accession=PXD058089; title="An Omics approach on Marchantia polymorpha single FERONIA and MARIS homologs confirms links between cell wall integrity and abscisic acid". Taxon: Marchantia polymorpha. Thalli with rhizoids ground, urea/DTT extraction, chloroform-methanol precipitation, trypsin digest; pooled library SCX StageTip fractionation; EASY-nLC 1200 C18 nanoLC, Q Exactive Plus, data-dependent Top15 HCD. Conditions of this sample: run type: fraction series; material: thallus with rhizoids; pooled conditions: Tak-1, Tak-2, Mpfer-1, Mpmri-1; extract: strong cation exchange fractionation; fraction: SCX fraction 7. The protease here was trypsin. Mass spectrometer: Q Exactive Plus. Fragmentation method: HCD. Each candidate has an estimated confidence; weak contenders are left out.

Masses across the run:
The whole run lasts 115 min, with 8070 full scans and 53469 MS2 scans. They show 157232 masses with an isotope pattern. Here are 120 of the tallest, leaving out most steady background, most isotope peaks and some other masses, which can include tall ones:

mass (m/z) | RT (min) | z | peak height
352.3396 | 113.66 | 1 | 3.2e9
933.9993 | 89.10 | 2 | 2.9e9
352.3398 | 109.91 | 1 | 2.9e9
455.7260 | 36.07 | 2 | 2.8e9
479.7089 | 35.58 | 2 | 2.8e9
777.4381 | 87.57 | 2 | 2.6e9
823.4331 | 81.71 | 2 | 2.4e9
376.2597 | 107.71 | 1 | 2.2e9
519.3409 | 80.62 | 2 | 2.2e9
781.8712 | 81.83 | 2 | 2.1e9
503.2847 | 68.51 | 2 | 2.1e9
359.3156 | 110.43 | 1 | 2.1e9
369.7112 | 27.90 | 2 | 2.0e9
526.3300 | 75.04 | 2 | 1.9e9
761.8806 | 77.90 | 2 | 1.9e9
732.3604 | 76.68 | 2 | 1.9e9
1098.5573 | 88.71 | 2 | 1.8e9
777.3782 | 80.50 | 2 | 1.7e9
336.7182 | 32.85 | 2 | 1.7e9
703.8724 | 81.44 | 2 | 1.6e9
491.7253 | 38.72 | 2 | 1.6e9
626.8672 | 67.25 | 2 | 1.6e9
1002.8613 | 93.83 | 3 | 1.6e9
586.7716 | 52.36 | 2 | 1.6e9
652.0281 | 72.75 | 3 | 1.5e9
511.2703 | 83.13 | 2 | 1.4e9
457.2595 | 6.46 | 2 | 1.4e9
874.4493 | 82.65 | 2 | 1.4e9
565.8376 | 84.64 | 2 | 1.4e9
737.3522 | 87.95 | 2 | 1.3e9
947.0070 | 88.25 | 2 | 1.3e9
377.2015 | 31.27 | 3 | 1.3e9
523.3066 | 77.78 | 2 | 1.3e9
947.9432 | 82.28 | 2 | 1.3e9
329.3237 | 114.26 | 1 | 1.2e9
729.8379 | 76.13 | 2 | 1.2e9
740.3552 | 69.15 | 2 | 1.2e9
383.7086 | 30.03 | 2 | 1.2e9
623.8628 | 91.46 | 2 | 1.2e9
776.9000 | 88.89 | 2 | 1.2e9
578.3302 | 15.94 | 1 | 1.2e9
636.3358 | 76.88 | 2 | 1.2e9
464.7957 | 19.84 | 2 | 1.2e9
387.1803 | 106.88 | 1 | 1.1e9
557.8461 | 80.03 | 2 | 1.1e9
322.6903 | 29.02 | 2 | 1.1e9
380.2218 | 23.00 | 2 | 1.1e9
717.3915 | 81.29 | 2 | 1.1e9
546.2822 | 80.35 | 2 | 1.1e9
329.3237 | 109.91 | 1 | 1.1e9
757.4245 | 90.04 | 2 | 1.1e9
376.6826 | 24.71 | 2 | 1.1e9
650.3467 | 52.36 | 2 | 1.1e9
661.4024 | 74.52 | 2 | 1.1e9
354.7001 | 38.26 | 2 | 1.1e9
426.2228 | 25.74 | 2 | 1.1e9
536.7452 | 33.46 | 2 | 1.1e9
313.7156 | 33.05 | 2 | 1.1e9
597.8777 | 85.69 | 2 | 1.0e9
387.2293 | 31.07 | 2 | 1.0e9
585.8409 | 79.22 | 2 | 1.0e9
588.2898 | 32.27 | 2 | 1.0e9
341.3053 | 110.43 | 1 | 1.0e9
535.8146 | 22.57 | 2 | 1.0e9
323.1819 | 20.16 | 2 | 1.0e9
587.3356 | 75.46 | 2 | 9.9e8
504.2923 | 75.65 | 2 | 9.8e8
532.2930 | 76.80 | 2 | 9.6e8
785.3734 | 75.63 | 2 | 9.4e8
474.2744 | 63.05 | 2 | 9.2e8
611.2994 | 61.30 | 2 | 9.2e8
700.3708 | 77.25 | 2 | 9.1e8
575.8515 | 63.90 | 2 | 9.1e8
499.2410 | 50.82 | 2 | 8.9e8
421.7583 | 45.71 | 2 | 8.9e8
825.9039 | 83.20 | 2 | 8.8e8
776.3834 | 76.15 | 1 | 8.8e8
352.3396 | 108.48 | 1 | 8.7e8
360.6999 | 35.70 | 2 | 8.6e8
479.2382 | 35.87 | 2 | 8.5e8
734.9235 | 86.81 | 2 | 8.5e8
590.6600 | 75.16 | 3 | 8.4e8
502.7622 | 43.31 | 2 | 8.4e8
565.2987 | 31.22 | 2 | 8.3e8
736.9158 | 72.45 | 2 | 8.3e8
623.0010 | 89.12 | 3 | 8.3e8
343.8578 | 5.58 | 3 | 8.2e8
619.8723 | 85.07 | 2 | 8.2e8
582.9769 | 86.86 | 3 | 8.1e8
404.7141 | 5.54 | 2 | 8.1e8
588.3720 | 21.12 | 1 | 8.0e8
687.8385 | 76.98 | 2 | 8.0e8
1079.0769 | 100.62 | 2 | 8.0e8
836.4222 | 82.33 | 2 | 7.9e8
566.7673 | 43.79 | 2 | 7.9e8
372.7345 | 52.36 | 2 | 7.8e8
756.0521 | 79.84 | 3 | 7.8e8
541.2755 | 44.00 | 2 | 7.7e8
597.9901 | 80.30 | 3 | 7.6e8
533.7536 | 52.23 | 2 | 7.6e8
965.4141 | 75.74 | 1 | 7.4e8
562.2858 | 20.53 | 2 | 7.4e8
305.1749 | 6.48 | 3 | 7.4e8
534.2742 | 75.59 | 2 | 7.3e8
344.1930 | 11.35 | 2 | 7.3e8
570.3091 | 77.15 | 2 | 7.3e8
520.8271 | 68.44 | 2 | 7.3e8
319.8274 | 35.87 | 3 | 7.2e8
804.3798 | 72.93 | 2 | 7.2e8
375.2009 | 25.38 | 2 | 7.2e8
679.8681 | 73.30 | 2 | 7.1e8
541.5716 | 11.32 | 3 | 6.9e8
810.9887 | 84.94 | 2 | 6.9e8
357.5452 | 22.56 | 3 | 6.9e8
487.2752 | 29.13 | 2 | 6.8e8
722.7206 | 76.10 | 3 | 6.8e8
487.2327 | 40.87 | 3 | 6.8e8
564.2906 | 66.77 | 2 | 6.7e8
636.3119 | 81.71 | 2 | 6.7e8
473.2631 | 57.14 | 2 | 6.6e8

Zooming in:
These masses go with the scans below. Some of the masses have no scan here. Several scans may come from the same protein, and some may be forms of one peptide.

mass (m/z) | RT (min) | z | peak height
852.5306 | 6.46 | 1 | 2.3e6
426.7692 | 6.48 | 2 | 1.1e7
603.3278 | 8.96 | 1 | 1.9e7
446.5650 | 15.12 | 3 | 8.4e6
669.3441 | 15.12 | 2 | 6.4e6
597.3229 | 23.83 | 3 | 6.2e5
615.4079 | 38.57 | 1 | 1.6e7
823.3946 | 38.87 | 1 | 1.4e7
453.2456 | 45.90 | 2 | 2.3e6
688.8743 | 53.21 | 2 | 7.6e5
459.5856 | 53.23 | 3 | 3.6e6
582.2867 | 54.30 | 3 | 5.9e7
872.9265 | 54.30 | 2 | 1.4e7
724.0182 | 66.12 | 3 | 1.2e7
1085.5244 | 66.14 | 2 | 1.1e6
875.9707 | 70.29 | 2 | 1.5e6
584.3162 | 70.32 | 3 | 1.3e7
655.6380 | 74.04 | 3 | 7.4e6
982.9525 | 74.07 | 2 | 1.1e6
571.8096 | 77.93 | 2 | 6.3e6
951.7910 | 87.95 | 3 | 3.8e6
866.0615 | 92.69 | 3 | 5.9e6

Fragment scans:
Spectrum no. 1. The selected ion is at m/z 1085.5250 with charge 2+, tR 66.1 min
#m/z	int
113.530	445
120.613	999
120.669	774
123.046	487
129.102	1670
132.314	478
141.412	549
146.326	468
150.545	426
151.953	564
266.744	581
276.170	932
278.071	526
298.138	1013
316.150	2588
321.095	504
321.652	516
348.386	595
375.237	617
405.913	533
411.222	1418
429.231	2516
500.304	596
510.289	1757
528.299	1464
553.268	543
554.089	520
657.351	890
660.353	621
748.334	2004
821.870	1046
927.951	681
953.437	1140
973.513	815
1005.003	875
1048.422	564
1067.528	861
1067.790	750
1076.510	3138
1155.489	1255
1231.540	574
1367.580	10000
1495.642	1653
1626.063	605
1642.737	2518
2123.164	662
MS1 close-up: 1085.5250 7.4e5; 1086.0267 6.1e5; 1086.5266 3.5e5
Labelled peaks: y5 (553.268), y9 (953.437), y11 (1155.489), y13 (1367.580), y14^2+ (748.334), y15 (1642.737), y15^2+ (821.870), y17^2+ (927.951), b3 (316.150), b4 (429.231), b5 (528.299), b3-18 (298.138), b4-18 (411.222), b5-18 (510.289), b6-18 (657.351), a5 (500.304), p-18^2+ (1076.510), internal FK (276.170), internal VFK (375.237)
Suggested sequence: ESVLVFKPDSDQGTNGYTGR [90%]
From: Dirigent protein (AXG93_4831s1500, A0A176W8F6)

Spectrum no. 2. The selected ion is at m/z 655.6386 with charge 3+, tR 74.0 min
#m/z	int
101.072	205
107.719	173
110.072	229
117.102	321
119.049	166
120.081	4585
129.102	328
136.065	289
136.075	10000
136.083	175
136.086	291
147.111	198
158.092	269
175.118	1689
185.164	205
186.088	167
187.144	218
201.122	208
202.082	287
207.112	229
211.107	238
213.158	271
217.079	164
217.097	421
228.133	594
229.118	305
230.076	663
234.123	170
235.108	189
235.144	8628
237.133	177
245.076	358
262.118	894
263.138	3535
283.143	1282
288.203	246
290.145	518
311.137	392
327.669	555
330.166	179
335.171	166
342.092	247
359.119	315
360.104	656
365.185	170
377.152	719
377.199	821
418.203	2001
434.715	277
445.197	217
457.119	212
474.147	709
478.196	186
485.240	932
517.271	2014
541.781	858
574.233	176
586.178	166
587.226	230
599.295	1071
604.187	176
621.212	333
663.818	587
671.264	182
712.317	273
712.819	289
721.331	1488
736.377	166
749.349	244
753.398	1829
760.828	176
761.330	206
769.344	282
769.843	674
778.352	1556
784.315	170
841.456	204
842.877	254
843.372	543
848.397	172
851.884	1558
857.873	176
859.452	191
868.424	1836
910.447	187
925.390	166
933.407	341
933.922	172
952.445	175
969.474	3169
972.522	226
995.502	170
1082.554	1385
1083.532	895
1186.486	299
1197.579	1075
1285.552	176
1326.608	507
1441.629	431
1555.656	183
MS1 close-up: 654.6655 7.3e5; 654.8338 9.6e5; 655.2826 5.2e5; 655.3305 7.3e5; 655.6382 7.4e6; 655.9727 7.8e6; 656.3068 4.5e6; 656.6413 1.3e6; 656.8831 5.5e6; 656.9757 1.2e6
Labelled peaks: y1 (175.118), y2 (290.145), y3 (418.203), y4 (517.271), y5^2+ (327.669), y6 (753.398), y6^2+ (377.199), y7 (868.424), y7^2+ (434.715), y8 (969.474), y8^2+ (485.240), y9 (1082.554), y9^2+ (541.781), y10 (1197.579), y10^2+ (599.295), y11^2+ (663.818), y12^2+ (721.331), y13^2+ (778.352), y14^2+ (851.884), y15^2+ (933.407), b2 (263.138), y1-17 (158.092), y6-17 (736.377), y8-17 (952.445), y12-18^2+ (712.317), y12-17^2+ (712.819), y13-18^2+ (769.344), y13-17^2+ (769.843), y14-18^2+ (842.877), y14-17^2+ (843.372), a2 (235.144), internal DL-28 (201.122), internal ND-28 (202.082), internal TD (217.079), internal VQ (228.133), internal DL (229.118), internal ND (230.076), internal FN-28 (234.123), internal VH (237.133), internal DE (245.076), internal FN (262.118), internal YF-28 (283.143), internal YF (311.137), internal DLT (330.166), internal DED-18 (342.092), internal NDE (359.119), internal DED (360.104), internal NDED (474.147), immonium Q (101.072), immonium H (110.072), immonium F (120.081), immonium Y (136.075)
Suggested sequence: VYFNDEDLTDVHVQDR [99%]
From: ABC transporter domain-containing protein (Mp_6g20200, A0AAF6BU34)

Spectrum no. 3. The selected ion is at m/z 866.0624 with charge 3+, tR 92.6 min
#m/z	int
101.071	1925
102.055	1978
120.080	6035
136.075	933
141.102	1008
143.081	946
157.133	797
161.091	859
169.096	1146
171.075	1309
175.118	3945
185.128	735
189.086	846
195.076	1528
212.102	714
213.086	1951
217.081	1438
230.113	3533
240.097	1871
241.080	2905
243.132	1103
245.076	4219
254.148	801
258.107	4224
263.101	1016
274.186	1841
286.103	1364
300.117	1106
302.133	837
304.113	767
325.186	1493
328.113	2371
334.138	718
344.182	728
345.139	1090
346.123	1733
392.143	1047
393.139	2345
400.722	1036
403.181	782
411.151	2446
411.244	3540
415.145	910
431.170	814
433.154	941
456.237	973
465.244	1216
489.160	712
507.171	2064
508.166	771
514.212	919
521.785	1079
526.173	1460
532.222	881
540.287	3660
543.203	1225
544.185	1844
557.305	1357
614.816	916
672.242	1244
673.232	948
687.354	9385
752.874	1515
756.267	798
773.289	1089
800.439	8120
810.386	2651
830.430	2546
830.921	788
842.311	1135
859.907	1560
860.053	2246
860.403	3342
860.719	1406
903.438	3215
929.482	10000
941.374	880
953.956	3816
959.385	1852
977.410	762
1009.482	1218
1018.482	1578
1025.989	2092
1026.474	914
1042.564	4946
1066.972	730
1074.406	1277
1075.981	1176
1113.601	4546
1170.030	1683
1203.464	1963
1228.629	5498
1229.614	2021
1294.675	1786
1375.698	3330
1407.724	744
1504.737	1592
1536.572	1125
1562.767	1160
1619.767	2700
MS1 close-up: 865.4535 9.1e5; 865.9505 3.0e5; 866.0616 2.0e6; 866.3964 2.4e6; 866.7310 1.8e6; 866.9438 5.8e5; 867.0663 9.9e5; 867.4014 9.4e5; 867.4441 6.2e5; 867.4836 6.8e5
Labelled peaks: y1 (175.118), y2 (274.186), y3 (411.244), y4 (540.287), y5 (687.354), y5^2+ (344.182), y6 (800.439), y6^2+ (400.722), y7 (929.482), y7^2+ (465.244), y8 (1042.564), y8^2+ (521.785), y9 (1113.601), y9^2+ (557.305), y10 (1228.629), y10^2+ (614.816), y11 (1375.698), y12 (1504.737), y12^2+ (752.874), y13 (1619.767), y13^2+ (810.386), y15^2+ (903.438), y16^2+ (953.956), y17^2+ (1018.482), y18^2+ (1075.981), y20^2+ (1170.030), b2 (258.107), b3 (345.139), b9 (977.410), y7-18^2+ (456.237), y17-18^2+ (1009.482), b2-18 (240.097), b2-17 (241.080), b3-17 (328.113), b5-18 (543.203), b5-17 (544.185), b6-18 (672.242), b6-17 (673.232), b7-18 (773.289), b9-18 (959.385), b10-18 (1074.406), b11-18 (1203.464), a1 (101.071), a2 (230.113), p-18^3+ (860.053), internal AL-28 (157.133), internal ST-28 (161.091), internal ST-18 (171.075), internal AL (185.128), internal ST (189.086), internal ES (217.081), internal LE (243.132), internal DE (245.076), internal FD (263.101), internal STD-18 (286.103), internal SVD (302.133), internal STD (304.113), internal FDA (334.138), internal TDE (346.123), internal DEF (392.143), internal TSVD (403.181), internal ESTD (433.154), internal DEFD (507.171), immonium E (102.055), immonium F (120.080)
Suggested sequence: QESTDETSVDEFDALEIFEHVR [99%]
From: MIP18 family-like domain-containing protein (Mp_5g22270, A0AAF6BL25)

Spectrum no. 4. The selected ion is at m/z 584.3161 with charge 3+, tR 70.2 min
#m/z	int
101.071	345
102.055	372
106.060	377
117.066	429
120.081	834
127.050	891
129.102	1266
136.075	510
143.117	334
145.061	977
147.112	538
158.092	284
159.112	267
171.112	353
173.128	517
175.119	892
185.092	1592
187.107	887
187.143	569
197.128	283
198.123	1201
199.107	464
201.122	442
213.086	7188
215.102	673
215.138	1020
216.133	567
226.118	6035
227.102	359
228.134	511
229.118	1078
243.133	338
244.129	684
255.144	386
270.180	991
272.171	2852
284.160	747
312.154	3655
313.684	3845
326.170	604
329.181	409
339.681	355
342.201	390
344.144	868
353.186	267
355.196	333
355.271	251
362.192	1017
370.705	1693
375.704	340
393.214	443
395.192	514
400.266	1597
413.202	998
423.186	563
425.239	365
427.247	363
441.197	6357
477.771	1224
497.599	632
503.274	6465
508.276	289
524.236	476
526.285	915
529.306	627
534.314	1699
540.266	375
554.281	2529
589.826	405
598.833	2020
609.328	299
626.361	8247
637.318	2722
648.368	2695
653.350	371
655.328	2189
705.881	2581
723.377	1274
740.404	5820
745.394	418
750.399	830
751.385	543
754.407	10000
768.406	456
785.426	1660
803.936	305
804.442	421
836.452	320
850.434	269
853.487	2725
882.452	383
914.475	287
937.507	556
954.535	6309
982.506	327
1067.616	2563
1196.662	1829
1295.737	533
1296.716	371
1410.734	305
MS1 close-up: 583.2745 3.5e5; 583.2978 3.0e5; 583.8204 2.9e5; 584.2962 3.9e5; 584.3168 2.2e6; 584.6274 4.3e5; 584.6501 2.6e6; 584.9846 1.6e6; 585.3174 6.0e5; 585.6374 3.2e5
Labelled peaks: y1 (175.119), y2 (272.171), y3 (400.266), y4 (529.306), y5 (626.361), y5^2+ (313.684), y6 (740.404), y6^2+ (370.705), y7 (853.487), y7^2+ (427.247), y8 (954.535), y8^2+ (477.771), y9 (1067.616), y9^2+ (534.314), y10 (1196.662), y10^2+ (598.833), y11 (1295.737), y11^2+ (648.368), y12^2+ (705.881), y13^2+ (754.407), y13^3+ (503.274), y14^2+ (803.936), b2 (145.061), b3 (244.129), y1-17 (158.092), y2-17 (255.144), y5-17 (609.328), y6-17 (723.377), y6-17^2+ (362.192), y8-17 (937.507), y10-18^2+ (589.826), b2-18 (127.050), b3-18 (226.118), a2 (117.066), a3 (216.133), internal SV-28 (159.112), internal PD-28 (185.092), internal SV (187.107), internal IT-28 (187.143), internal VP (197.128), internal PE-28 (199.107), internal VE-28 (201.122), internal PD (213.086), internal DV (215.102), internal IT (215.138), internal PE (227.102), internal IN (228.134), internal VE (229.118), internal EI (243.133), internal SVP (284.160), internal VPD (312.154), internal TIN (329.181), internal VEI (342.201), internal DVE (344.144), internal PEK (355.196), internal PDVE (441.197), internal PDVEI (554.281), internal PDVEIT (655.328), immonium E (102.055), y14^2+ isotope (804.442)
Suggested sequence: GSVPDVEITINPEKPR [99%]
From: Selenoprotein H (AXG93_17s1070, A0A176VHG2)

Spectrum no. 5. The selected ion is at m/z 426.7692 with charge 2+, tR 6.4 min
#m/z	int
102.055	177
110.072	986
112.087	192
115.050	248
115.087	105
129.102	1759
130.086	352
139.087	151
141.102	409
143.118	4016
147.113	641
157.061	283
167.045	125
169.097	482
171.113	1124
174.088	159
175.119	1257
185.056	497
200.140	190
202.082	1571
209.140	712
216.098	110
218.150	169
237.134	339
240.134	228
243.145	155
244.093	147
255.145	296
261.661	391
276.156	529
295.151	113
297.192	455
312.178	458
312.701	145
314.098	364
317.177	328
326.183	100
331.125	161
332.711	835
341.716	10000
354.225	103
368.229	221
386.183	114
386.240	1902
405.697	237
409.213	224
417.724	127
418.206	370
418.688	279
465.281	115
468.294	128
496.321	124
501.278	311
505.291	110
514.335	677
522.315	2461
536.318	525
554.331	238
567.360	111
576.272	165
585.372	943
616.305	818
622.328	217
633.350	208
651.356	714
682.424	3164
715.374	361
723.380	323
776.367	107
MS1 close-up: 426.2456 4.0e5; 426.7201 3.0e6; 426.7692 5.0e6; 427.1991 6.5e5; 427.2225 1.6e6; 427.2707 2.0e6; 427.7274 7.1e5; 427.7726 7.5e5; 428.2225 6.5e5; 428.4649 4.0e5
Labelled peaks: y1 (147.113), y2 (218.150), y4 (386.240), y5 (514.335), y6 (585.372), y7 (682.424), y7^2+ (341.716), b2 (171.113), y1-18 (129.102), y1-17 (130.086), y2-18 (200.140), y4-18 (368.229), a2 (143.118), internal PA-28 (141.102), internal PA (169.097), internal PAA (240.134), internal PAK (297.192), internal PAKPA (465.281), internal PAKPAA (536.318)
Suggested sequence: AVPAKPAAK [95%]
From: Selenoprotein H (AXG93_17s1070, A0A176VHG2)

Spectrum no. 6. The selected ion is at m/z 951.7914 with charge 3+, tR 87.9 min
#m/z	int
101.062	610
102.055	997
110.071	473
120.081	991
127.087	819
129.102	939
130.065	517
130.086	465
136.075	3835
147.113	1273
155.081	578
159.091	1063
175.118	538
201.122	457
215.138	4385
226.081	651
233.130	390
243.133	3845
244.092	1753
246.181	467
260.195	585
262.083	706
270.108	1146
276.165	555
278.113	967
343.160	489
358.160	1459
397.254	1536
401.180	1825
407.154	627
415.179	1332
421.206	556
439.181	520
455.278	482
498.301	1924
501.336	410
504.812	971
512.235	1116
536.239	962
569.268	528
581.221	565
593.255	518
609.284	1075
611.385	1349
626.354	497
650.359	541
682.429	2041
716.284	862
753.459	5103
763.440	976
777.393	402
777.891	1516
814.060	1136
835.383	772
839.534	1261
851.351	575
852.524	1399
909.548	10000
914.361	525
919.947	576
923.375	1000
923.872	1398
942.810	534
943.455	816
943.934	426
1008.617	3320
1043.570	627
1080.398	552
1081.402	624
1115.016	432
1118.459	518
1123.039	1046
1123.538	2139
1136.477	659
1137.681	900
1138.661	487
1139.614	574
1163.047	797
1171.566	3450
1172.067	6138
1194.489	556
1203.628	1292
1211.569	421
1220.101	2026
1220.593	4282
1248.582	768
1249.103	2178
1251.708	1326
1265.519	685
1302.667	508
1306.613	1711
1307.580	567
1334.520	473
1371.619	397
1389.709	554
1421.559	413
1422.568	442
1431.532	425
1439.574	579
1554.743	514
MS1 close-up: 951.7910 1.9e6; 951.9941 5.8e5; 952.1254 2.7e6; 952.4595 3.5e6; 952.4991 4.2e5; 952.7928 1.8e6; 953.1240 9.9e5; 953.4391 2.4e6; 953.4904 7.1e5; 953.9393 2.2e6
Labelled peaks: y1 (147.113), y2 (260.195), y3 (397.254), y4 (498.301), y5 (611.385), y6 (682.429), y7 (753.459), y8 (852.524), y9 (909.548), y9^2+ (455.278), y10 (1008.617), y10^2+ (504.812), y12 (1251.708), y12^2+ (626.354), y20^2+ (1123.039), y21^2+ (1171.566), y22^2+ (1220.101), b2 (243.133), b3 (358.160), b4 (415.179), b5 (512.235), b6 (609.284), b8 (835.383), b10 (1136.477), b11 (1265.519), b13 (1439.574), y1-18 (129.102), y1-17 (130.086), y21-17^2+ (1163.047), y22-17^2+ (1211.569), a2 (215.138), internal GP-28 (127.087), internal GP (155.081), internal NE-18 (226.081), internal NE (244.092), internal DGP (270.108), internal YN (278.113), internal NEV (343.160), internal YNE (407.154), internal PPPE (421.206), internal PPED (439.181), immonium E (102.055), immonium H (110.071), immonium Y (136.075), immonium W (159.091), y20^2+ isotope (1123.538), y21^2+ isotope (1172.067), y22^2+ isotope (1220.593)
Suggested sequence: LEDGPPPEDWESSYNEVGVAALTHLK [99%]
From: Peptidase C14 caspase domain-containing protein (AXG93_3340s1220, A0A176VUH5)

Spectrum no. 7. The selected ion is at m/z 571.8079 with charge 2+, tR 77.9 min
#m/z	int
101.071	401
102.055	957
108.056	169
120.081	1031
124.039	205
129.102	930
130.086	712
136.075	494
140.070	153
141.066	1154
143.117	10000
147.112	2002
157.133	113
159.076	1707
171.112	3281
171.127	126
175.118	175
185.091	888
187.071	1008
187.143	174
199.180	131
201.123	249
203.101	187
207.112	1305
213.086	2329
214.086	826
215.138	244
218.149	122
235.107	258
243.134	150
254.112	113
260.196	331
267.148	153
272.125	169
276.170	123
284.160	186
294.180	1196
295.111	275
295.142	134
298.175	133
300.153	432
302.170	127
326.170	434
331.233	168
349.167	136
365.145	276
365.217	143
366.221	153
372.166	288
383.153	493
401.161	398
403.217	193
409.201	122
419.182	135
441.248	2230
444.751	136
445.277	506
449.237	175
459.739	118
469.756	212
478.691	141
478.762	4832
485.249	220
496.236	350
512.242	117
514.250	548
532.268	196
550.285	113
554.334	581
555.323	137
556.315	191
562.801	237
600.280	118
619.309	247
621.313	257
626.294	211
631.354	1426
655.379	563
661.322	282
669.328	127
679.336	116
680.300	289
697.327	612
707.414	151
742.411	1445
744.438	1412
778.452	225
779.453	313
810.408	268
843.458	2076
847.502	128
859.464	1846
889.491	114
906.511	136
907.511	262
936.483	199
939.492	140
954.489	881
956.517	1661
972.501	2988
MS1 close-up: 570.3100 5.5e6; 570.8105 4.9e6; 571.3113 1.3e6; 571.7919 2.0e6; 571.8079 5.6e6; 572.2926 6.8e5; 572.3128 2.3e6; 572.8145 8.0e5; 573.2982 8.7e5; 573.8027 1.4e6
Labelled peaks: y1 (147.112), y2 (294.180), y3 (441.248), y4 (554.334), y5 (655.379), y6 (742.411), y7 (843.458), y8 (972.501), b2 (171.112), b3 (300.153), y1-18 (129.102), y1-17 (130.086), y2-18 (276.170), y8-18 (954.489), a2 (143.117), p-18^2+ (562.801), internal TI-28 (187.143), internal TI (215.138), internal IE (243.134), internal FF-28 (267.148), internal STI-18 (284.160), internal FF (295.142), internal STI (302.170), internal TSTI (403.217), internal STIF (449.237), immonium E (102.055), immonium F (120.081)
Suggested sequence: GIETSTIFFK [99%]
From: Dirigent protein (AXG93_4831s1500, A0A176W8F6)
Likely interfering peptide: GEPDIWNAIK, 2+, precursor 571.79. Ions: b2 (187.071), y2 (260.196), y3 (331.233), y4 (445.277), y5 (631.354), y6 (744.438), y7 (859.464), y8 (956.517)

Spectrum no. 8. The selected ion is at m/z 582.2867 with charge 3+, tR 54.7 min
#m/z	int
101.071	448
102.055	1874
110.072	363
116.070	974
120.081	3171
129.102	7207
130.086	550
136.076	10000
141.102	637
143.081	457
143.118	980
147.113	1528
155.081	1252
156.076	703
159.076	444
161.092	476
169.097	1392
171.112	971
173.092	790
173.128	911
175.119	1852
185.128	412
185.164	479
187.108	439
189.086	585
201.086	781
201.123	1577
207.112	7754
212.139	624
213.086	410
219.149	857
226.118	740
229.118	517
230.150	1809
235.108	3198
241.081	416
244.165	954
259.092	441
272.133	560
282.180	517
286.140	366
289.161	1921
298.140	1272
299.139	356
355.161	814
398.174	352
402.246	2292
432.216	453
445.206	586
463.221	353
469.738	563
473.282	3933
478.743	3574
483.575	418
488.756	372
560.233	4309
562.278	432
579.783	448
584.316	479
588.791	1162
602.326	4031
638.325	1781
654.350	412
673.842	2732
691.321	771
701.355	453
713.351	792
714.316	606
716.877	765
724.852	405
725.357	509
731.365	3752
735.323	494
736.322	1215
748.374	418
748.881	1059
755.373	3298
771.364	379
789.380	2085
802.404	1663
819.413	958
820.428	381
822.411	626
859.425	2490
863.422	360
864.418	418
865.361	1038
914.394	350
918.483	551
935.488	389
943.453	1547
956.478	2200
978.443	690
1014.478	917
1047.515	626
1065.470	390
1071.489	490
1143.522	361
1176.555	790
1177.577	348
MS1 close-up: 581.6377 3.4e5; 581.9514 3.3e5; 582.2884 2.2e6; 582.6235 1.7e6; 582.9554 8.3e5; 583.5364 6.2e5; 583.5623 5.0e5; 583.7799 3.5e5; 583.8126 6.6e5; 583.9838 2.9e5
Labelled peaks: y1 (175.119), y2 (289.161), y3 (402.246), y4 (473.282), y5 (602.326), y6 (731.365), y7 (802.404), y8 (859.425), y9 (956.478), y9^2+ (478.743), y10 (1071.489), y15^2+ (822.411), b2 (230.150), b7 (789.380), b9 (943.453), b10 (1014.478), b11 (1143.522), y2-17 (272.133), y5-18 (584.316), y6-18 (713.351), y9-18^2+ (469.738), b2-18 (212.139), b7-18 (771.364), b9-18^2+ (463.221), internal PGA (226.118), internal PAE (298.140), internal PGAE (355.161), internal PAEF (445.206), internal PAEFD (560.233), immonium E (102.055), immonium F (120.081)
Suggested sequence: TKPAEFDPGAEEALNR [99%]
From: U3 small nucleolar ribonucleoprotein protein MPP10 (MARPO_0077s0037, A0A2R6WLH2)
Likely interfering peptide: AYYAVEEVKEDATQK, 3+, precursor 581.95. Ions: y1 (147.113), b2 (235.108), b3 (398.174), y5 (562.278), y6 (691.321), y8 (918.483)

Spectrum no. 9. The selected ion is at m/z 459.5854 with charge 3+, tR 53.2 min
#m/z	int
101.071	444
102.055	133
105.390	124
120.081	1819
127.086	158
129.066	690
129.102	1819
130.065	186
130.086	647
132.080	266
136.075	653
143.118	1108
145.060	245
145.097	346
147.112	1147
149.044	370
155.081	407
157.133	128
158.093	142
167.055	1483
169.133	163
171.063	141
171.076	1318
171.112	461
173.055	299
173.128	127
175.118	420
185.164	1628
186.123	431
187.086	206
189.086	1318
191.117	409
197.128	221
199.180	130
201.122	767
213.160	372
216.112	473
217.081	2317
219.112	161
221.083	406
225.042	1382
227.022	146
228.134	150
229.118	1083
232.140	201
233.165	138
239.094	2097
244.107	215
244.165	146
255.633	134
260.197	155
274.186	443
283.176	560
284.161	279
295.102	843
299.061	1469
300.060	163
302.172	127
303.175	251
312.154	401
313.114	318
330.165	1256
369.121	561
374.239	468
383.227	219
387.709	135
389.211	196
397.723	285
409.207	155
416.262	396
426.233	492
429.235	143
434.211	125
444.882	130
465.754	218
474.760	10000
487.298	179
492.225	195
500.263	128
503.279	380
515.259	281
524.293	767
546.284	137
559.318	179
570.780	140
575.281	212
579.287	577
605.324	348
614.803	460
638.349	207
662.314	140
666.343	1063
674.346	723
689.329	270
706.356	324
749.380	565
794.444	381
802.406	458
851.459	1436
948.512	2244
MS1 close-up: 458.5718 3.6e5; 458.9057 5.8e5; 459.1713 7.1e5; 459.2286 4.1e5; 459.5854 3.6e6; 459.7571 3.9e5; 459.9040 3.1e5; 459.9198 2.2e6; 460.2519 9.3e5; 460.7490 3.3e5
Labelled peaks: y1 (147.112), y2 (260.197), y4 (374.239), y5 (503.279), y6 (666.343), y7 (794.444), y7^2+ (397.723), y8 (851.459), y8^2+ (426.233), y9 (948.512), y9^2+ (474.760), y10^2+ (524.293), y12^2+ (638.349), b2 (217.081), b3 (330.165), b4 (429.235), y1-18 (129.102), y1-17 (130.086), y7-17^2+ (389.211), y9-18^2+ (465.754), b3-18 (312.154), a2 (189.086), a3 (302.172), internal PG-28 (127.086), internal GL-28 (143.118), internal PG (155.081), internal VP-28 (169.133), internal GL (171.112), internal LV-28 (185.164), internal GK (186.123), internal VP (197.128), internal DL-28 (201.122), internal LV (213.160), internal GGL (228.134), internal DL (229.118), internal PGK (283.176), internal PGKYE (575.281), immonium E (102.055), immonium Y (136.075)
Suggested sequence: TDLVPGKYEGGLK [99%]
From: protein-histidine N-methyltransferase (AXG93_4689s1390, A0A176WMY3)

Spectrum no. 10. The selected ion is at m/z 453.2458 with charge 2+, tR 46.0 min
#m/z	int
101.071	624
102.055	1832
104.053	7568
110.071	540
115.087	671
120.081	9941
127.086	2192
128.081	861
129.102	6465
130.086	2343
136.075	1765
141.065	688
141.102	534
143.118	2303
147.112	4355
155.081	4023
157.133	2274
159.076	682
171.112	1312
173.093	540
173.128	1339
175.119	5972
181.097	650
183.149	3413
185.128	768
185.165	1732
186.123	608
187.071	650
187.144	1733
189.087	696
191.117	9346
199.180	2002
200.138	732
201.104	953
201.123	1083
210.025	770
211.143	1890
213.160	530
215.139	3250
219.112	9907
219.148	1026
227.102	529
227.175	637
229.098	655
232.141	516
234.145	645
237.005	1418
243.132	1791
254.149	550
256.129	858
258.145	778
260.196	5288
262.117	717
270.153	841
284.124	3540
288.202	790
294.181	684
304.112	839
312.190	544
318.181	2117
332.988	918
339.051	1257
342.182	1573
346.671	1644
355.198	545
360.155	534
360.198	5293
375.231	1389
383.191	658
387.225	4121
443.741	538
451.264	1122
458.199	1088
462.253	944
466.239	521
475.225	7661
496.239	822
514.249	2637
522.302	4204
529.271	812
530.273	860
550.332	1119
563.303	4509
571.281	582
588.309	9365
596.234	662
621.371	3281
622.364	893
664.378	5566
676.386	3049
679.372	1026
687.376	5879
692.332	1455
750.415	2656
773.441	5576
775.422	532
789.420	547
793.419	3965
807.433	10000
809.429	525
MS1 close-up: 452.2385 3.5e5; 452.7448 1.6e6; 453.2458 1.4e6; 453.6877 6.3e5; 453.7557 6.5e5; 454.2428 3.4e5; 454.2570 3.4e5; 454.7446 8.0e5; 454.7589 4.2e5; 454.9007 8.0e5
Labelled peaks: y1 (147.112), y2 (260.196), y3 (375.231), y4 (462.253), y5 (563.303), y6 (676.386), y7 (773.441), y7^2+ (387.225), b2 (229.098), b3 (342.182), b5 (530.273), y1-18 (129.102), y1-17 (130.086), a2 (201.104), p-18^2+ (443.741), immonium M (104.053)
Suggested sequence: MPITSDLK picked at isotope +1 [90%]
From: UDP-glucose 4,6-dehydratase (AXG93_4666s1170, A0A176W4M3)
Likely interfering peptide: IENVYLR, 2+, precursor 453.76. Ions: y1 (175.119), b2 (243.132), y2 (288.202), y3 (451.264), y4 (550.332), y5 (664.378), y6 (793.419)

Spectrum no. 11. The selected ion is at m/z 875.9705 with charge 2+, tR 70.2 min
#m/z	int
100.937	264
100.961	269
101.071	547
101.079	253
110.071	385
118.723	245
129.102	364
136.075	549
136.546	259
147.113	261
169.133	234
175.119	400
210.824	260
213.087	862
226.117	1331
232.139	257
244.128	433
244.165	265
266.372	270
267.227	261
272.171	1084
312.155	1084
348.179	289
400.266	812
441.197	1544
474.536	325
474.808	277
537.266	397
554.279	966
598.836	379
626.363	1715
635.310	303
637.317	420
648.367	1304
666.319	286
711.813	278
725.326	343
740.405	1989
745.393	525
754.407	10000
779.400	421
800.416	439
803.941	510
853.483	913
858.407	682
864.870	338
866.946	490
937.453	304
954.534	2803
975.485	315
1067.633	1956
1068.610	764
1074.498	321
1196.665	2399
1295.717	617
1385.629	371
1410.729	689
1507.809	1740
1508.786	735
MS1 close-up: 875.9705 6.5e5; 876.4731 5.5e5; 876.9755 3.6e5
The same neutral mass as scan 4, in a different charge state and at about the same time. Recurring here: that scan's y8, y9, y10, y10^2+, y11, y11^2+, y13^2+ and y14^2+.
Labelled peaks: y1 (175.119), y2 (272.171), y3 (400.266), y5 (626.363), y6 (740.405), y7 (853.483), y8 (954.534), y9 (1067.633), y10 (1196.665), y10^2+ (598.836), y11 (1295.717), y11^2+ (648.367), y13 (1507.809), y13^2+ (754.407), y14^2+ (803.941), b3 (244.128), y13-18^2+ (745.393), b3-18 (226.117), b6-18 (537.266), b8-18 (779.400), internal PD (213.087), internal VPD (312.155), internal PDVE (441.197), internal PDVEI (554.279)
Suggested sequence: GSVPDVEITINPEKPR [99%]
From: Selenoprotein H (AXG93_17s1070, A0A176VHG2)

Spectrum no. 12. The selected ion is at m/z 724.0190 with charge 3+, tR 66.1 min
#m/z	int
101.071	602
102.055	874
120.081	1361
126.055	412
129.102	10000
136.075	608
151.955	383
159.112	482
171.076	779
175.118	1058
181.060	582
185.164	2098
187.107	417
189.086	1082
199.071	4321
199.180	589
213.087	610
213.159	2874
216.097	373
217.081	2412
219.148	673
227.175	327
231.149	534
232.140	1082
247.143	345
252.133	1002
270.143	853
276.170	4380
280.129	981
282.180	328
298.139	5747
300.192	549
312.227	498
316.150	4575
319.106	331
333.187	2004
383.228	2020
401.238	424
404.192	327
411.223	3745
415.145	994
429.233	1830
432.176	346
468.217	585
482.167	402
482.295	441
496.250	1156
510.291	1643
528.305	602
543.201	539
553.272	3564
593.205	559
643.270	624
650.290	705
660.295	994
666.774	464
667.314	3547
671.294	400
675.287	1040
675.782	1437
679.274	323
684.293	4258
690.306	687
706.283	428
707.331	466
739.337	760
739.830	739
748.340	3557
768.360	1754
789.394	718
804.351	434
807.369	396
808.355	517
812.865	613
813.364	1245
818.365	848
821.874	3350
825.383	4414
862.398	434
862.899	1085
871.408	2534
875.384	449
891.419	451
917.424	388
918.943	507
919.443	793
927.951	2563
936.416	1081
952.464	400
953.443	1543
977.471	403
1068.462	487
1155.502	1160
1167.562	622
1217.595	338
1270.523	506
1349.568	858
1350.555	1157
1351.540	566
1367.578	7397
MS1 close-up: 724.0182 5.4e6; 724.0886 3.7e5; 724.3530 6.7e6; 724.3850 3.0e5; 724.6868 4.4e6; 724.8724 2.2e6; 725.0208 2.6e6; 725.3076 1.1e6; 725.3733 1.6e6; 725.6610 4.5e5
Same neutral mass as scan 1, at another charge and at about the same time. The peaks in common include that scan's b5, y5, y9, y11, y13, y14^2+, y15^2+ and y17^2+.
Labelled peaks: y1 (175.118), y2 (232.140), y3 (333.187), y4 (496.250), y5 (553.272), y6 (667.314), y7 (768.360), y8 (825.383), y9 (953.443), y10 (1068.462), y11 (1155.502), y12 (1270.523), y13 (1367.578), y13^2+ (684.293), y14^2+ (748.340), y15^2+ (821.874), y16^2+ (871.408), y17^2+ (927.951), b2 (217.081), b3 (316.150), b4 (429.233), b5 (528.305), b11 (1217.595), y6-17 (650.290), y8-18 (807.369), y8-17 (808.355), y8-18^2+ (404.192), y9-17 (936.416), y9-18^2+ (468.217), y13-18 (1349.568), y13-17 (1350.555), y13-18^2+ (675.287), y13-17^2+ (675.782), y14-18^2+ (739.337), y14-17^2+ (739.830), y15-18^2+ (812.865), y15-17^2+ (813.364), y16-18^2+ (862.398), y16-17^2+ (862.899), y17-18^2+ (918.943), b2-18 (199.071), b3-18 (298.139), b4-18 (411.223), b5-18 (510.291), a1 (102.055), a2 (189.086), a4 (401.238), internal SV-28 (159.112), internal VL-28 (185.164), internal SV (187.107), internal PD (213.087), internal VL (213.159), internal TN (216.097), internal VF-28 (219.148), internal VF (247.143), internal FK (276.170), internal SVL-18 (282.180), internal SVL (300.192), internal VLV (312.227), internal PDSD (415.145), internal PDSDQ (543.201), immonium Q (101.071), immonium F (120.081), immonium Y (136.075), y17-18^2+ isotope (919.443)
Suggested sequence: ESVLVFKPDSDQGTNGYTGR [99%]
From: Dirigent protein (AXG93_4831s1500, A0A176W8F6)

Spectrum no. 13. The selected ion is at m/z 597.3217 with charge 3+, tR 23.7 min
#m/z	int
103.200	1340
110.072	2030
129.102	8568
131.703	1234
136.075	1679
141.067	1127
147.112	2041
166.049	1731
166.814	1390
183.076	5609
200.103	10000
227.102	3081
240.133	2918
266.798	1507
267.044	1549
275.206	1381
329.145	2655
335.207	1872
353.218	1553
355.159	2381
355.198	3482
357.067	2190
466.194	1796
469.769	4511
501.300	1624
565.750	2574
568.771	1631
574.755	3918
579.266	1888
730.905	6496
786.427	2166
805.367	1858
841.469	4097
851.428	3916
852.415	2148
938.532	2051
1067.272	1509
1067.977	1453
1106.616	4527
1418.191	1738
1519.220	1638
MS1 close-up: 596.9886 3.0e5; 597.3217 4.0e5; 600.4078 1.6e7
Labelled peaks: y1 (147.112), y2 (275.206), y4 (501.300), y8 (841.469), y9 (938.532), y9^2+ (469.769), y11 (1106.616), y14^2+ (730.905), b2 (200.103), b3 (329.145), b8 (851.428), y1-18 (129.102), y15-18^2+ (786.427), b2-17 (183.076), internal EP (227.102), internal PAA (240.133), internal QEP (355.159), internal PEK (355.198)
Suggested sequence: AQEPEKPAPPAATPEKK picked at isotope +1 [99%]
From: Selenoprotein H (AXG93_17s1070, A0A176VHG2)

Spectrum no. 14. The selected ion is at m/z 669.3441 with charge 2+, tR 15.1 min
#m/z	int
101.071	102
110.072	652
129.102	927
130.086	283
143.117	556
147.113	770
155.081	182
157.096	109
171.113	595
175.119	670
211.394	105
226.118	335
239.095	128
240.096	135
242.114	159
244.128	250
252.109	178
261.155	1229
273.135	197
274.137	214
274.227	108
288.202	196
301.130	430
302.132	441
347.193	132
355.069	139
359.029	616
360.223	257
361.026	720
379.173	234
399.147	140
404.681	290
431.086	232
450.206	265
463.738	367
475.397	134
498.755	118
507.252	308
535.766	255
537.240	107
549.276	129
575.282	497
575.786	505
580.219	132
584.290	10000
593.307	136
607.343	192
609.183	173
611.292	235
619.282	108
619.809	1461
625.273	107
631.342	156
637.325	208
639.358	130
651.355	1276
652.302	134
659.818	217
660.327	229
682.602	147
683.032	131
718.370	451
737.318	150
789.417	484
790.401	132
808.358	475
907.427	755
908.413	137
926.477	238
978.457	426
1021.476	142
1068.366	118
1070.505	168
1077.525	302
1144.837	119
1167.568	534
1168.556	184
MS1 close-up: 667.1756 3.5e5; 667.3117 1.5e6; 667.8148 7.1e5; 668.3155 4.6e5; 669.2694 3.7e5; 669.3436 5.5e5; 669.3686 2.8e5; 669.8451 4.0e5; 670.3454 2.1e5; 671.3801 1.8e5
Labelled peaks: y1 (147.113), y2 (261.155), y3 (360.223), y6 (631.342), y7 (718.370), y8 (789.417), y9 (926.477), y9^2+ (463.738), y10^2+ (507.252), y11 (1070.505), y11^2+ (535.766), y12 (1167.568), y12^2+ (584.290), y13^2+ (619.809), b2 (171.113), b6 (549.276), b10 (907.427), b11 (978.457), b12 (1077.525), y1-18 (129.102), y1-17 (130.086), y2-17 (244.128), y12-18^2+ (575.282), y12-17^2+ (575.786), y13-17^2+ (611.292), a2 (143.117), p-18^2+ (660.327), internal PG (155.081), internal APG (226.118), internal PGS (242.114), internal PGSH (379.173), internal PGSHA (450.206), internal PGSHAS (537.240), immonium H (110.072)
Suggested sequence: VAPGSHASEAAVNK [99%]
From: MIP18 family-like domain-containing protein (Mp_5g22270, A0AAF6BL25)

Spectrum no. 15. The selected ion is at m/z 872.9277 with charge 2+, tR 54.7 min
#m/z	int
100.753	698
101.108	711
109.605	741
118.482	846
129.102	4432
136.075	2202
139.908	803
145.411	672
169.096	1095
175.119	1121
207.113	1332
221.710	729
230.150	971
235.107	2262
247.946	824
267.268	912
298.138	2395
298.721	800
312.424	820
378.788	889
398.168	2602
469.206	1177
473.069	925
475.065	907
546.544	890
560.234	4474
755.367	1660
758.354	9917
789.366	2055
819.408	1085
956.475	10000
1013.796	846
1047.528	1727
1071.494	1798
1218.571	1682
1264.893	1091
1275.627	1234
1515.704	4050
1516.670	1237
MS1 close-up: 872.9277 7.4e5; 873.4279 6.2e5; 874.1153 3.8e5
Same neutral mass as scan 8, at another charge and at about the same time. The peaks in common include scan 8's b2, b7, y1, y9 and y10.
Labelled peaks: y1 (175.119), y9 (956.475), y10 (1071.494), y11 (1218.571), y14 (1515.704), y14^2+ (758.354), b2 (230.150), b7 (789.366), internal PA (169.096), internal PAE (298.138), internal PAEFD (560.234), immonium K (101.108)
Suggested sequence: TKPAEFDPGAEEALNR [90%]
From: U3 small nucleolar ribonucleoprotein protein MPP10 (MARPO_0077s0037, A0A2R6WLH2)

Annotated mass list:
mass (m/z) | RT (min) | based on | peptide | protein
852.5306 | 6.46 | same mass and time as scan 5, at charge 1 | AVPAKPAAK | Selenoprotein H (A0A176VHG2)
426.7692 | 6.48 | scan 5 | AVPAKPAAK | Selenoprotein H (A0A176VHG2)
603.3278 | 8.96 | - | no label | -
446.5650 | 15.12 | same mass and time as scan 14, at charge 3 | VAPGSHASEAAVNK | MIP18 family-like domain-containing protein (A0AAF6BL25)
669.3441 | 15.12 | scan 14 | VAPGSHASEAAVNK | MIP18 family-like domain-containing protein (A0AAF6BL25)
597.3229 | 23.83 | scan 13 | AQEPEKPAPPAATPEKK picked at isotope +1 | Selenoprotein H (A0A176VHG2)
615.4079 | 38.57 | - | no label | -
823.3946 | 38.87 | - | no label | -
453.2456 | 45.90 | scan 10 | MPITSDLK picked at isotope +1 | UDP-glucose 4,6-dehydratase (A0A176W4M3)
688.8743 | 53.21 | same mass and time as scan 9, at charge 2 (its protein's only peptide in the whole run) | TDLVPGKYEGGLK | protein-histidine N-methyltransferase (A0A176WMY3) (rests on one peptide)
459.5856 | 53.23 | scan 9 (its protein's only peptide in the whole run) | TDLVPGKYEGGLK | protein-histidine N-methyltransferase (A0A176WMY3) (rests on one peptide)
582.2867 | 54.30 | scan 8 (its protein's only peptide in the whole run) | TKPAEFDPGAEEALNR | U3 small nucleolar ribonucleoprotein protein MPP10 (A0A2R6WLH2) (rests on one peptide)
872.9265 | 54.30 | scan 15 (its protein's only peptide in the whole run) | TKPAEFDPGAEEALNR | U3 small nucleolar ribonucleoprotein protein MPP10 (A0A2R6WLH2) (rests on one peptide)
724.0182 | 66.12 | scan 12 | ESVLVFKPDSDQGTNGYTGR | Dirigent protein (A0A176W8F6)
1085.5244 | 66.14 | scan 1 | ESVLVFKPDSDQGTNGYTGR | Dirigent protein (A0A176W8F6)
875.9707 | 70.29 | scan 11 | GSVPDVEITINPEKPR | Selenoprotein H (A0A176VHG2)
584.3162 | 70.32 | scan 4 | GSVPDVEITINPEKPR | Selenoprotein H (A0A176VHG2)
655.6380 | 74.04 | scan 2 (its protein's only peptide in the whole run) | VYFNDEDLTDVHVQDR | ABC transporter domain-containing protein (A0AAF6BU34) (rests on one peptide)
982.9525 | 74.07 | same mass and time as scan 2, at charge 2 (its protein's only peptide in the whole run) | VYFNDEDLTDVHVQDR | ABC transporter domain-containing protein (A0AAF6BU34) (rests on one peptide)
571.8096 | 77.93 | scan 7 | GIETSTIFFK | Dirigent protein (A0A176W8F6)
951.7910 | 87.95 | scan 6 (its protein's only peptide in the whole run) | LEDGPPPEDWESSYNEVGVAALTHLK | Peptidase C14 caspase domain-containing protein (A0A176VUH5) (rests on one peptide)
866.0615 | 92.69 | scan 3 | QESTDETSVDEFDALEIFEHVR | MIP18 family-like domain-containing protein (A0AAF6BL25)

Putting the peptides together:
- Scans 1, 7 and 12: 2 peptides of Dirigent protein (AXG93_4831s1500, A0A176W8F6). These scans cover residues 51-70 and 104-113 of its 188 residues.
- Scans 3 and 14: 2 peptides of MIP18 family-like domain-containing protein (Mp_5g22270, A0AAF6BL25). These scans cover residues 22-43 and 113-126 of its 156 residues.
- Scans 4, 5, 11 and 13: 3 peptides of Selenoprotein H (AXG93_17s1070, A0A176VHG2). These scans cover residues 67-75, 90-106 and 140-155 of its 201 residues.